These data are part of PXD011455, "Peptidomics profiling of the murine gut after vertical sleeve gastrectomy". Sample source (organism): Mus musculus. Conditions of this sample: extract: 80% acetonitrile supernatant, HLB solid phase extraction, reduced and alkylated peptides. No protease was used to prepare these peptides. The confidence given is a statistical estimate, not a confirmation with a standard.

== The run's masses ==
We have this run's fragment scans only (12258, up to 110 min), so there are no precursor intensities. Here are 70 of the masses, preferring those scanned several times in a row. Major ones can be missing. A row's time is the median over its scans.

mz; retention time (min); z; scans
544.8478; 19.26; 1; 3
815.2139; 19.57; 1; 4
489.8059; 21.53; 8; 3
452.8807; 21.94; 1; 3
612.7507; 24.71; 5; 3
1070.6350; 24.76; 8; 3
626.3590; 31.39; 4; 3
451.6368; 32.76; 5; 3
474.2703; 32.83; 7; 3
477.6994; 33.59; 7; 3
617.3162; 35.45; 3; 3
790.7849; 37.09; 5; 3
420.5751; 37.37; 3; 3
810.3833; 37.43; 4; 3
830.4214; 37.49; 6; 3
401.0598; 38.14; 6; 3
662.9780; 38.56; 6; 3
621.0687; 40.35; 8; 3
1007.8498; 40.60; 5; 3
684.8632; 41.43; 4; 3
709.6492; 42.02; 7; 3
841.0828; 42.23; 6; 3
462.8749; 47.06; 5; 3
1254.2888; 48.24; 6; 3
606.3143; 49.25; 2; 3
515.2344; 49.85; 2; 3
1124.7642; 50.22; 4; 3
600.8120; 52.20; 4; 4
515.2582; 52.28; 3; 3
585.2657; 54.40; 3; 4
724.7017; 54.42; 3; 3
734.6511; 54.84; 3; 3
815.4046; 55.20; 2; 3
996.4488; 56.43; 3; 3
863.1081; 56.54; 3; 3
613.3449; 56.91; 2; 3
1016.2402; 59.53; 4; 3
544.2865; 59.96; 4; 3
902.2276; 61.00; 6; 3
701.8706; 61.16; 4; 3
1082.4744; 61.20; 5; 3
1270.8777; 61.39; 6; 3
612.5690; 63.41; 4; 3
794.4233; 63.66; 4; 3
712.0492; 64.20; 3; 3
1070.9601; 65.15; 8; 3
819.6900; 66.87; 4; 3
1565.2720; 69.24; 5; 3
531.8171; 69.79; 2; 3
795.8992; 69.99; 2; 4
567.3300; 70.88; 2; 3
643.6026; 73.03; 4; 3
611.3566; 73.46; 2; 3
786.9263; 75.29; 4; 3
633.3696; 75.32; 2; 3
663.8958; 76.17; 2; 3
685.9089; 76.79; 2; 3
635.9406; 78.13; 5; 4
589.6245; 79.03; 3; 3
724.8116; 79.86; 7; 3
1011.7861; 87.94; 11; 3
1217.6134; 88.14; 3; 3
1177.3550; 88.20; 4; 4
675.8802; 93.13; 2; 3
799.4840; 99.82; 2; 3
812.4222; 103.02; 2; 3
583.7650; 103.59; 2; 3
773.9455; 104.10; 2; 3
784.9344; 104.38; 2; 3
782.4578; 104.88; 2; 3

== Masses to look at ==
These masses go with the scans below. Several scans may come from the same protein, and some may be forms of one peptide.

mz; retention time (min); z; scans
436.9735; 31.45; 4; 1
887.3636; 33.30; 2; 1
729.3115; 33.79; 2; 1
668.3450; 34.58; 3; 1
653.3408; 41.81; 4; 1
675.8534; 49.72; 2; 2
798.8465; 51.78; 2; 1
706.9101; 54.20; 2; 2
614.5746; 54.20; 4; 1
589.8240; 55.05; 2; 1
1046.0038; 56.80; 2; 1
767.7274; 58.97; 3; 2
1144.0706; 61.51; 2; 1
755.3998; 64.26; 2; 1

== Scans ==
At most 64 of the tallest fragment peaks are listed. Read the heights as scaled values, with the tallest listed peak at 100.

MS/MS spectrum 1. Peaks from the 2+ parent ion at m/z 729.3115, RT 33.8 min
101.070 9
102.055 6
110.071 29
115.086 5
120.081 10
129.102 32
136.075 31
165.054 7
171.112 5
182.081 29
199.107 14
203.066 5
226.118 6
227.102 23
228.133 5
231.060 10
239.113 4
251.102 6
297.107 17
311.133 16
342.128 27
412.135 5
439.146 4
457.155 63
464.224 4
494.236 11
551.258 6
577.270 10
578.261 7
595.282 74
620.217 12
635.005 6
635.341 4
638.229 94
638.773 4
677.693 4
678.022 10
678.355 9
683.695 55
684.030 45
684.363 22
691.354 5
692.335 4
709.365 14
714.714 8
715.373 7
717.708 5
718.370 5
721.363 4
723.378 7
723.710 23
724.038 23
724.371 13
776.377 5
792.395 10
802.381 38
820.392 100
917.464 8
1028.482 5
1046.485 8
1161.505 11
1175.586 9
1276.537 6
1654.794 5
Fragment assignments: [(182.08, "y1 +Y"), (297.11, "y2 +D"), (412.14, "y3 +D"), (638.23, "y5 +PE"), (228.13, "b2 +LN"), (494.24, "b4 +EH"), (595.28, "b5 +T"), (692.34, "b6 +P"), (820.39, "b7 +Q"), (1046.49, "b9 +PE"), (1161.51, "b10 +D"), (1276.54, "b11 +D"), (638.77, "b11^2"), (620.22, "y5-H2O"), (577.27, "b5-H2O"), (578.26, "b5-NH3"), (802.38, "b7-H2O"), (1028.48, "b9-H2O"), (792.40, "a7"), (171.11, "int TP-CO"), (199.11, "int TP"), (203.07, "int DD-CO"), (226.12, "int PQ"), (227.10, "int PE"), (231.06, "int DD"), (239.11, "int HT"), (342.13, "int PED"), (457.16, "int PEDD"), (464.22, "int HTPQ"), (101.07, "imm(Q)"), (102.06, "imm(E)"), (110.07, "imm(H)"), (136.08, "imm(Y)")]
Candidate peptides:
1. LNEHTPQPEDDY, probability 0.99

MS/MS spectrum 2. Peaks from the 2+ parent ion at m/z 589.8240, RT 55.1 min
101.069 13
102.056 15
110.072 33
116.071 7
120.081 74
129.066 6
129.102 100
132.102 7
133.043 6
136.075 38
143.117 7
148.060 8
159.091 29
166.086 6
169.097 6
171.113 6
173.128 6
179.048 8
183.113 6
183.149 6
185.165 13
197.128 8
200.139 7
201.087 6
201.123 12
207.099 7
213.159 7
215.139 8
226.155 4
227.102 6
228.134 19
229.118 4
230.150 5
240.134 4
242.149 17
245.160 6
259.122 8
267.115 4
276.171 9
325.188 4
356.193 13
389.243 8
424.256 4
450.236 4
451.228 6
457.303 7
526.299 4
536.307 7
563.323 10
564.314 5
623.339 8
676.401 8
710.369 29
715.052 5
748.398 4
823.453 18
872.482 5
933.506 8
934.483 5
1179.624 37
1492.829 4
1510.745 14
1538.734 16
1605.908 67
Fragment assignments: [(148.06, "y1 +E"), (389.24, "y3 +KL"), (536.31, "y4 +F"), (623.34, "y5 +S"), (710.37, "y6 +S"), (823.45, "y7 +I"), (228.13, "b3 +GGL"), (356.19, "b4 +Q"), (933.51, "y8-H2O"), (934.48, "y8-NH3"), (200.14, "a3"), (450.24, "int SSFK"), (101.07, "imm(Q)"), (102.06, "imm(E)"), (120.08, "imm(F)")]
Candidate peptides:
1. GGLQISSFKLE, probability 0.99

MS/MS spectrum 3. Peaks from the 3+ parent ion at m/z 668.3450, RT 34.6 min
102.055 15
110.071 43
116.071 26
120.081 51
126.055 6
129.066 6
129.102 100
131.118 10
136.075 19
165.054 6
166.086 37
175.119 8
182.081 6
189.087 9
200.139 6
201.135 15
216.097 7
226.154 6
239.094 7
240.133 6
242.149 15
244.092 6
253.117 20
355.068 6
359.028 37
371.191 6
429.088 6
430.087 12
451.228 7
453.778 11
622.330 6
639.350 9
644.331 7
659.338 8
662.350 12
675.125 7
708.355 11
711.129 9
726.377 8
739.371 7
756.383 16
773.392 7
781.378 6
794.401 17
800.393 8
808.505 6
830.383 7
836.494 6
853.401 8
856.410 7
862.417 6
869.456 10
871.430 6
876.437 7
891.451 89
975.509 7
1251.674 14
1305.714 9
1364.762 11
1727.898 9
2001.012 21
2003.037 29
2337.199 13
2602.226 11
Fragment assignments: [(166.09, "y1 +F"), (253.12, "y2 +S"), (794.40, "y7"), (891.45, "y8 +P"), (242.15, "b2 +LQ"), (371.19, "b3 +E"), (756.38, "b6 +KQE"), (773.39, "b13-NH3^2"), (102.06, "imm(E)"), (120.08, "imm(F)")]
Candidate peptides:
1. LQEKQELNEPPKQSTSF, probability 0.90

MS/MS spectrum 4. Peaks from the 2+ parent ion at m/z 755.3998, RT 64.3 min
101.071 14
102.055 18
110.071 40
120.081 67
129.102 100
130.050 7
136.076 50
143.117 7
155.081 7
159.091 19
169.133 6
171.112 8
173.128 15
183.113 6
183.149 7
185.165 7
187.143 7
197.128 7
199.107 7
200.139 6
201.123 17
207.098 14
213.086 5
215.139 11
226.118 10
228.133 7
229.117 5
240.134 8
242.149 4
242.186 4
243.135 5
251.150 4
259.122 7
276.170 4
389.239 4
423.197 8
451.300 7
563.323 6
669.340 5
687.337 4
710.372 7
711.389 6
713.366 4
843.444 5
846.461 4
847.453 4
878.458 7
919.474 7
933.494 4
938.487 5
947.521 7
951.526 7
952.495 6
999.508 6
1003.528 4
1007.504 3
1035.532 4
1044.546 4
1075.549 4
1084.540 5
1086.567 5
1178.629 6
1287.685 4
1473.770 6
Relative to scan 2, the neutral mass is about 331.15 Da heavier. The peaks in common include that scan's y3 and y6. Shifted by that mass: that scan's b4 to 687.34 (b7 here).
Fragment assignments: [(389.24, "y3 +KLE"), (710.37, "y6 +SSF"), (951.53, "y8 +QI"), (1178.63, "y11 +GGL"), (201.12, "b2 +LS"), (687.34, "b7"), (130.05, "y1-H2O"), (243.14, "y2-H2O"), (933.49, "y8-H2O"), (183.11, "b2-H2O"), (669.34, "b7-H2O"), (173.13, "a2"), (228.13, "int GGL"), (101.07, "imm(Q)"), (102.06, "imm(E)"), (120.08, "imm(F)")]
Candidate peptides:
1. LSMGGLQISSFKLE, probability 0.90

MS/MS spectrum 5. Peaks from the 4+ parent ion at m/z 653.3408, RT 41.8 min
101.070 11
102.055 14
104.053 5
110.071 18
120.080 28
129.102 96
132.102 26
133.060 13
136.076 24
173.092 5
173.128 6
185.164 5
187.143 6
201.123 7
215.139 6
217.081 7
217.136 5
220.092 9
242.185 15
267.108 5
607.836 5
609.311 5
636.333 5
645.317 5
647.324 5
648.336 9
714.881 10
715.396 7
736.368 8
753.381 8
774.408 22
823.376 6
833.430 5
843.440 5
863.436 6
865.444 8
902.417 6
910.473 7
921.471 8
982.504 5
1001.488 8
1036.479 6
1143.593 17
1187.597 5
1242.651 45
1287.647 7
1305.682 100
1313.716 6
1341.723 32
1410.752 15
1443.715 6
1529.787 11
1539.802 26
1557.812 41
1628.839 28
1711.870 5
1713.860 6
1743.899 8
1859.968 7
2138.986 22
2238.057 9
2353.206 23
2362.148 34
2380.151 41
Fragment assignments: [(132.10, "y1 +L"), (753.38, "y6"), (982.50, "y8 +TQ"), (242.19, "b2 +IK"), (1143.59, "b10"), (1242.65, "b11 +V"), (1341.72, "b12 +V"), (714.88, "b13^2 +S"), (1557.81, "b14 +E"), (1628.84, "b15 +A"), (865.44, "b16^2 +T"), (2380.15, "b21"), (736.37, "y6-NH3"), (863.44, "y7-H2O"), (1036.48, "y9-NH3"), (1410.75, "b13-H2O"), (1539.80, "b14-H2O"), (1711.87, "b16-H2O"), (2362.15, "b21-H2O"), (173.09, "int AT"), (187.14, "int TI-CO"), (215.14, "int TI"), (217.08, "int SE"), (267.11, "int HE"), (101.07, "imm(Q)"), (102.06, "imm(E)"), (110.07, "imm(H)")]
Candidate peptides:
1. IKTIETRDGEVVSEATQQQHEVL, probability 0.99

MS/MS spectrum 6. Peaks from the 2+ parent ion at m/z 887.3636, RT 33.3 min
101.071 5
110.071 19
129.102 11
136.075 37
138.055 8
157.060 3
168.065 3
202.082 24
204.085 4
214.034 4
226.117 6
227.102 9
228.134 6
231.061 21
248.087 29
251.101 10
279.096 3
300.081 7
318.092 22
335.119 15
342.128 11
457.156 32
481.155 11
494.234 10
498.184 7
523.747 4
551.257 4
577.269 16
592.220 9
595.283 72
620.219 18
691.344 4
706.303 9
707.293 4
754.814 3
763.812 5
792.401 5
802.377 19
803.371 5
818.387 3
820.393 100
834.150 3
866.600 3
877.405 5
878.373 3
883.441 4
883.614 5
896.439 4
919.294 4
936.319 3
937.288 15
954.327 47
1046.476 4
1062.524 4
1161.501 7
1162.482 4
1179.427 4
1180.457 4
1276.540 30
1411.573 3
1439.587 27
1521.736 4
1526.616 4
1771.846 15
Against scan 1, the neutral mass is about 316.10 Da heavier. Recurring here: scan 1's b2, b4, b5, b7, b9, b10 and b11. Shifted by that mass: scan 1's y1 to 498.18 (y4 here), y5 to 954.33 (y8 here).
Fragment assignments: [(248.09, "y2 +ND"), (335.12, "y3 +S"), (498.18, "y4 +Y"), (954.33, "y8"), (1179.43, "y10 +PQ"), (228.13, "b2 +LN"), (494.23, "b4 +EH"), (595.28, "b5 +T"), (820.39, "b7 +PQ"), (1046.48, "b9 +PE"), (523.75, "b9^2"), (1161.50, "b10 +D"), (1276.54, "b11 +D"), (1439.59, "b12 +Y"), (1526.62, "b13 +S"), (763.81, "b13^2"), (231.06, "y2-NH3"), (318.09, "y3-NH3"), (481.16, "y4-NH3"), (936.32, "y8-H2O"), (577.27, "b5-H2O"), (802.38, "b7-H2O"), (803.37, "b7-NH3"), (754.81, "b13-H2O^2"), (792.40, "a7"), (202.08, "int SN"), (226.12, "int PQ"), (227.10, "int PE"), (251.10, "int YS"), (279.10, "int DY"), (342.13, "int PED"), (457.16, "int PEDD"), (620.22, "int PEDDY"), (101.07, "imm(Q)"), (110.07, "imm(H)"), (136.08, "imm(Y)")]
Candidate peptides:
1. LNEHTPQPEDDYSND, probability 0.99

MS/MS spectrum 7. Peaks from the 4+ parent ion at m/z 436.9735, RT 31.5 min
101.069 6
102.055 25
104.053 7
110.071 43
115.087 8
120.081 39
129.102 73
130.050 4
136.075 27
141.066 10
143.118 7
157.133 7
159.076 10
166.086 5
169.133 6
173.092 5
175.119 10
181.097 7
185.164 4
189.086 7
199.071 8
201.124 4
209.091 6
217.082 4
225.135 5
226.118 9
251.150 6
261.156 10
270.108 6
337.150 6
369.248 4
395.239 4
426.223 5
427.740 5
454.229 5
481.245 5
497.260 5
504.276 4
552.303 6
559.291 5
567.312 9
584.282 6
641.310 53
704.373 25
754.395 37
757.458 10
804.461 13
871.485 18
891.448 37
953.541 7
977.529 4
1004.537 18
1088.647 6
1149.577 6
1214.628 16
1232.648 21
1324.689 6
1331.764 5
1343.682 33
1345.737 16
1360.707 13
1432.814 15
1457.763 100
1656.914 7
Fragment assignments: [(175.12, "y1 +R"), (426.22, "y3 +HN"), (497.26, "y4 +A"), (641.31, "y6 +GS"), (754.40, "y7 +I"), (891.45, "y8 +H"), (1004.54, "y9 +L"), (552.30, "y10^2 +V"), (1232.65, "y11 +E"), (1360.71, "y12 +Q"), (1457.76, "y13 +P"), (159.08, "b2 +AS"), (1214.63, "y11-H2O"), (1343.68, "y12-NH3"), (141.07, "b2-H2O"), (270.11, "b3-H2O"), (189.09, "int SE-CO"), (199.07, "int SE-H2O"), (217.08, "int SE"), (226.12, "int PQ"), (251.15, "int LH"), (454.23, "int PQEV"), (567.31, "int PQEVL"), (704.37, "int PQEVLH"), (101.07, "imm(Q)"), (102.06, "imm(E)"), (110.07, "imm(H)")]
Candidate peptides:
1. ASEPQEVLHIGSAHNR, probability 0.99

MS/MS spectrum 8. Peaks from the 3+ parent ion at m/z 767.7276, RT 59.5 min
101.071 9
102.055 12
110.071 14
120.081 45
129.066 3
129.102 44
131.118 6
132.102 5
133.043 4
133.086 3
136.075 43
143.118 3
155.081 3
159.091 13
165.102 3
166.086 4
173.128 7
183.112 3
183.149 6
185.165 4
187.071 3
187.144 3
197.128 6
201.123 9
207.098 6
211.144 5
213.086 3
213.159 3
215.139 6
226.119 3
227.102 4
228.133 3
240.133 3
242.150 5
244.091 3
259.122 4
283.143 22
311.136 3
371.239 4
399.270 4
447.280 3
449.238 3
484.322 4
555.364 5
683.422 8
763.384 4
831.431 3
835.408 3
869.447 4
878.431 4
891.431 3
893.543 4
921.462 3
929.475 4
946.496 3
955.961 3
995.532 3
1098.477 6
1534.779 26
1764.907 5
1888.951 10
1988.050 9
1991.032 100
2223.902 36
Fragment assignments: [(132.10, "y1 +L"), (484.32, "y4 +PRV"), (555.36, "y5 +A"), (683.42, "y6 +Q"), (893.54, "y8 +PL"), (447.28, "y8^2"), (1764.91, "y15"), (1991.03, "y17 +PE"), (311.14, "b2 +YF"), (213.16, "y2-H2O"), (283.14, "a2"), (183.15, "int PL-CO"), (211.14, "int PL"), (227.10, "int PE"), (242.15, "int LQ"), (101.07, "imm(Q)"), (102.06, "imm(E)"), (120.08, "imm(F)"), (136.08, "imm(Y)"), (159.09, "imm(W)")]
Candidate peptides:
1. YFPEERWSPESPLQAPRVL, probability 0.90

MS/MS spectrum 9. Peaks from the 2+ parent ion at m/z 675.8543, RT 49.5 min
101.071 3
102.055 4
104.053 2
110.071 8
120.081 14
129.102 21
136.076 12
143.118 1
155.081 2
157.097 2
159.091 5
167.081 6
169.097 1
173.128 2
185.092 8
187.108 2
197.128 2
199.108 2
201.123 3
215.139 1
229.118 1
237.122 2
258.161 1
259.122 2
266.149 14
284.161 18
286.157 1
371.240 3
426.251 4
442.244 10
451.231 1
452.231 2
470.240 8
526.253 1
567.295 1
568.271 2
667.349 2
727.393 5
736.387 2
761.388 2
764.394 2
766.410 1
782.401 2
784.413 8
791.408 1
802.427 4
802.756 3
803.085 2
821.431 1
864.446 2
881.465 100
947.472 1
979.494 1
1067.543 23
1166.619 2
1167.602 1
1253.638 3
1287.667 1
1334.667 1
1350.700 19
Fragment assignments: [(727.39, "y6"), (784.41, "y7 +G"), (881.47, "y8 +P"), (1067.54, "y9 +W"), (1166.62, "y10 +V"), (1253.64, "y11 +S"), (185.09, "b2 +PS"), (284.16, "b3 +V"), (470.24, "b4 +W"), (567.30, "b5 +P"), (864.45, "y8-NH3"), (167.08, "b2-H2O"), (266.15, "b3-H2O"), (452.23, "b4-H2O"), (157.10, "a2"), (442.24, "a4"), (1350.70, "prec"), (155.08, "int PG"), (169.10, "int SV-H2O"), (187.11, "int SV"), (197.13, "int PV"), (258.16, "int VW-CO"), (286.16, "int VW"), (159.09, "imm(W)")]
Candidate peptides:
1. PSVWPGPC[Carbamidomethyl]RPVV, probability 0.98

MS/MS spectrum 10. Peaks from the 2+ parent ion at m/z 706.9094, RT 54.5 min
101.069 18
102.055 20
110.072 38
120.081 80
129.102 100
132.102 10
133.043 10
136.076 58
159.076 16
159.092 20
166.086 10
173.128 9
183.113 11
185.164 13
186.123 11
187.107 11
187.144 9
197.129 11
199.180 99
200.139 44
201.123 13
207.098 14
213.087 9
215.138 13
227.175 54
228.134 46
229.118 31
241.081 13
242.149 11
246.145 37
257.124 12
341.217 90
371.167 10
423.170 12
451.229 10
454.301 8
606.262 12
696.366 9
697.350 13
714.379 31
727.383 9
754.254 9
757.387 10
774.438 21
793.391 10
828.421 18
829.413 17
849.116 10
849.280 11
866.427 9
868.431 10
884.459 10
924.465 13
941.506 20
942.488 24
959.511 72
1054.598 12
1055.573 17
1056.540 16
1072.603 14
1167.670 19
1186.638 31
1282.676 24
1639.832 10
Fragment assignments: [(132.10, "y1 +L"), (246.15, "y2 +N"), (774.44, "y7"), (959.51, "y9 +GQ"), (1072.60, "y10 +L"), (1186.64, "y11 +N"), (227.18, "b2 +LI"), (341.22, "b3 +N"), (454.30, "b4 +L"), (1167.67, "b11"), (228.13, "y2-H2O"), (229.12, "y2-NH3"), (941.51, "y9-H2O"), (942.49, "y9-NH3"), (1055.57, "y10-NH3"), (199.18, "a2"), (102.06, "imm(E)")]
Candidate peptides:
1. LINLGQGKETLNL, probability 0.99

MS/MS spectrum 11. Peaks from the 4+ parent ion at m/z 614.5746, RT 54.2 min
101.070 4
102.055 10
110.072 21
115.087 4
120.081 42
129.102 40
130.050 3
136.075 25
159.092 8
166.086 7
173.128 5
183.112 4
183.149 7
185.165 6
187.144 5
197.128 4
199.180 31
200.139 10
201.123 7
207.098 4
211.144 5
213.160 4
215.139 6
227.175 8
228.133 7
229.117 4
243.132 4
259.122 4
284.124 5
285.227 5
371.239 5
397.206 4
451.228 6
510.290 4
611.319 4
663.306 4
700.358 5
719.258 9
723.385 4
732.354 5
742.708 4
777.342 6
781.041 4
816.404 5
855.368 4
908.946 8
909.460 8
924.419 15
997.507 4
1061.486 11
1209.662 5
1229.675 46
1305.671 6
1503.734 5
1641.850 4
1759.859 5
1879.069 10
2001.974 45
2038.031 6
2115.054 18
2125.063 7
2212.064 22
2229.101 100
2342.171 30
Relative to scan 10, the neutral mass is about 1042.47 Da heavier. Shared peaks include scan 10's b2. Moved by the same mass: that scan's y9 to 2001.97 (y17 here), y10 to 2115.05 (y18 here), y11 to 2229.10 (y19 here).
Fragment assignments: [(663.31, "y5"), (777.34, "y6 +N"), (924.42, "y7 +F"), (1061.49, "y8 +H"), (816.40, "y13^2"), (1759.86, "y14 +K"), (908.95, "y15^2 +G"), (2001.97, "y17 +GQ"), (2115.05, "y18 +L"), (2229.10, "y19 +N"), (2342.17, "y20 +I"), (227.18, "b2 +LI"), (130.05, "y1-H2O"), (2212.06, "y19-NH3"), (199.18, "a2"), (187.14, "int TL-CO"), (197.13, "int TL-H2O"), (200.14, "int IN-CO"), (215.14, "int TL"), (228.13, "int IN"), (101.07, "imm(Q)"), (102.06, "imm(E)"), (110.07, "imm(H)"), (120.08, "imm(F)")]
Candidate peptides:
1. LINLGQGKETLNLHFNPRFDE, probability 0.99

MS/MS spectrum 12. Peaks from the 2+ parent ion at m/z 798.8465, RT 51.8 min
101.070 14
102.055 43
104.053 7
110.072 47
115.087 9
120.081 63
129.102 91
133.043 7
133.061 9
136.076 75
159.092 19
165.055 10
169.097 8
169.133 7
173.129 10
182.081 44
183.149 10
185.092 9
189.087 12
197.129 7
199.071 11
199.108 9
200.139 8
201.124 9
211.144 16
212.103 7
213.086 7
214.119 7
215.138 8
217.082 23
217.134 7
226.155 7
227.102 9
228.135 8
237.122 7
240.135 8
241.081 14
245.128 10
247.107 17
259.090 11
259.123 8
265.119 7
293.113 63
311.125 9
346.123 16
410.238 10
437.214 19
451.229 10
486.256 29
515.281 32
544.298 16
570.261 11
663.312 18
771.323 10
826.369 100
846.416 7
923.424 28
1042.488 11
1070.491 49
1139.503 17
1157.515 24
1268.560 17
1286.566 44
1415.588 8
Fragment assignments: [(182.08, "y1 +Y"), (311.13, "y2 +E"), (771.32, "y6"), (437.21, "b4"), (663.31, "b6 +PE"), (826.37, "b7 +Y"), (923.42, "b8 +P"), (1070.49, "b9 +F"), (1157.52, "b10 +S"), (1286.57, "b11 +E"), (1415.59, "b12 +E"), (293.11, "y2-H2O"), (1139.50, "b10-H2O"), (570.26, "b10-H2O^2"), (1268.56, "b11-H2O"), (189.09, "int SE-CO"), (199.07, "int SE-H2O"), (199.11, "int PE-CO"), (217.08, "int SE"), (217.13, "int PF-CO"), (227.10, "int PE"), (241.08, "int EE-H2O"), (245.13, "int PF"), (259.09, "int EE"), (346.12, "int SEE"), (102.06, "imm(E)"), (110.07, "imm(H)"), (120.08, "imm(F)"), (136.08, "imm(Y)")]
Candidate peptides:
1. LADHPEYPFSEEY, probability 0.99

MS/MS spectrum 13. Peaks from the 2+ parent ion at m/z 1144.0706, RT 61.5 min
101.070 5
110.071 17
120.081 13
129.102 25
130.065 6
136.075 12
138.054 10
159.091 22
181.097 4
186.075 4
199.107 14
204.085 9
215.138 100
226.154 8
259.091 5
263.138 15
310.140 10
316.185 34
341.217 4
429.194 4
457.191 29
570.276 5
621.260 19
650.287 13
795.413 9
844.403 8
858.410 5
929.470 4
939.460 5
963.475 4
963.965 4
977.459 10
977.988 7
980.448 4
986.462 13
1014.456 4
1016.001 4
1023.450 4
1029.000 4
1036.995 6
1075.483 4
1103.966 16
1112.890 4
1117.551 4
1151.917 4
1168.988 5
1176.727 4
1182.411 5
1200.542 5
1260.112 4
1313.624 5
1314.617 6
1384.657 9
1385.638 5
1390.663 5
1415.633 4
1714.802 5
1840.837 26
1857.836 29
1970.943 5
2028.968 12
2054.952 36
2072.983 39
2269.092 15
Fragment assignments: [(215.14, "y2 +PV"), (316.19, "y3 +T"), (199.11, "b2 +PT"), (457.19, "b4 +EE"), (795.41, "b7 +PKL"), (939.46, "b9 +GS"), (1200.54, "b11 +TC[Carbamidomethyl]"), (1313.62, "b12 +L"), (1384.66, "b13 +A"), (1714.80, "b16 +SGW"), (986.46, "b19^2 +GSI"), (2072.98, "b20 +T"), (1037.00, "b20^2"), (181.10, "b2-H2O"), (310.14, "b3-H2O"), (1840.84, "b18-H2O"), (977.46, "b19-H2O^2"), (2054.95, "b20-H2O"), (429.19, "a4"), (226.15, "int PK"), (259.09, "int EE"), (159.09, "imm(W)"), (1314.62, "b12 13C")]
Candidate peptides:
1. PTEEPKLGSTC[Carbamidomethyl]LASGWGSITPV, probability 0.90

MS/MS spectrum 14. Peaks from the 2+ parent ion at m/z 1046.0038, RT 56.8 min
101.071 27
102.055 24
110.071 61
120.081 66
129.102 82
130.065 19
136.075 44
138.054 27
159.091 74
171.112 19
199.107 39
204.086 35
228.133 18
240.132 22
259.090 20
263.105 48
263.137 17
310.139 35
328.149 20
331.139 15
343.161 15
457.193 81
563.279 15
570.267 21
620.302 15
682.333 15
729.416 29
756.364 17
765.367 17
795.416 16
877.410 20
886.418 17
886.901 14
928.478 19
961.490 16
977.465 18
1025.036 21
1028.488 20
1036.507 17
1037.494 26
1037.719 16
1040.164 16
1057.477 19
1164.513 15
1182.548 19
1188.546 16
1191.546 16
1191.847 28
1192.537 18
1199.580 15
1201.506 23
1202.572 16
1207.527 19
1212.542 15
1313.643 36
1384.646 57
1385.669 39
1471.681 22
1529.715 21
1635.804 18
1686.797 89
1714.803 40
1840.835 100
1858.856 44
Against scan 13, the neutral mass is about 196.13 Da lighter. The peaks in common include scan 13's b2, b4, b7, b12 and b16.
Fragment assignments: [(563.28, "y5"), (620.30, "y6 +G"), (199.11, "b2 +PT"), (328.15, "b3 +E"), (457.19, "b4 +E"), (682.33, "b6 +PK"), (795.42, "b7 +L"), (1313.64, "b12"), (1471.68, "b14 +AS"), (1714.80, "b16 +GW"), (886.42, "b17^2 +G"), (1858.86, "b18 +S"), (102.06, "y1-H2O"), (310.14, "b3-H2O"), (1182.55, "b11-H2O"), (756.36, "b15-NH3^2"), (877.41, "b17-H2O^2"), (1840.84, "b18-H2O"), (977.47, "b19-H2O^2"), (171.11, "a2"), (1037.49, "prec-NH3^2"), (331.14, "int SGW"), (159.09, "imm(W)")]
Candidate peptides:
1. PTEEPKLGSTC[Carbamidomethyl]LASGWGSIT, probability 0.99

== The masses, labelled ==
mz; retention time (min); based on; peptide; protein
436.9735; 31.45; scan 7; ASEPQEVLHIGSAHNR; Pdlim1
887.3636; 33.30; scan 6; LNEHTPQPEDDYSND; Klk1 (or a close relative)
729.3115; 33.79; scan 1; LNEHTPQPEDDY; Klk1 (or a close relative)
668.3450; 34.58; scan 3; LQEKQELNEPPKQSTSF; Pdlim1
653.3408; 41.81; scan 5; IKTIETRDGEVVSEATQQQHEVL; Des
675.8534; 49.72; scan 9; PSVWPGPC[Carbamidomethyl]RPVV; Sprr2a1
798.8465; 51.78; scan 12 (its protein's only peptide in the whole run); LADHPEYPFSEEY; Akr1c12 (rests on one peptide)
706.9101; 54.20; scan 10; LINLGQGKETLNL; Lgals2
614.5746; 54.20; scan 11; LINLGQGKETLNLHFNPRFDE; Lgals2
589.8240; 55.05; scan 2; GGLQISSFKLE; Lgals2
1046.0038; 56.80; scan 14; PTEEPKLGSTC[Carbamidomethyl]LASGWGSIT; Klk1 (or a close relative)
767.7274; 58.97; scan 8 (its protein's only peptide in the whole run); YFPEERWSPESPLQAPRVL; Colgalt1 (rests on one peptide)
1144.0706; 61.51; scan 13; PTEEPKLGSTC[Carbamidomethyl]LASGWGSITPV; Klk1 (or a close relative)
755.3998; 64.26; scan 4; LSMGGLQISSFKLE; Lgals2

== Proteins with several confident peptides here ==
- Scans 1, 6, 13 and 14: 4 peptides of Kallikrein-1 (Klk1, P15947). These scans cover residues 106-120 and 142-163 of its 261 residues. Each could also come from a close relative.
- Scans 2, 4, 10 and 11: 4 peptides of Galectin-2 (Lgals2, Q9CQW5). These scans cover residues 32-52 and 117-130 of its 130 residues.
- Scans 3 and 7: 2 peptides of PDZ and LIM domain protein 1 (Pdlim1, O70400). These scans cover residues 107-122 and 198-214 of its 327 residues.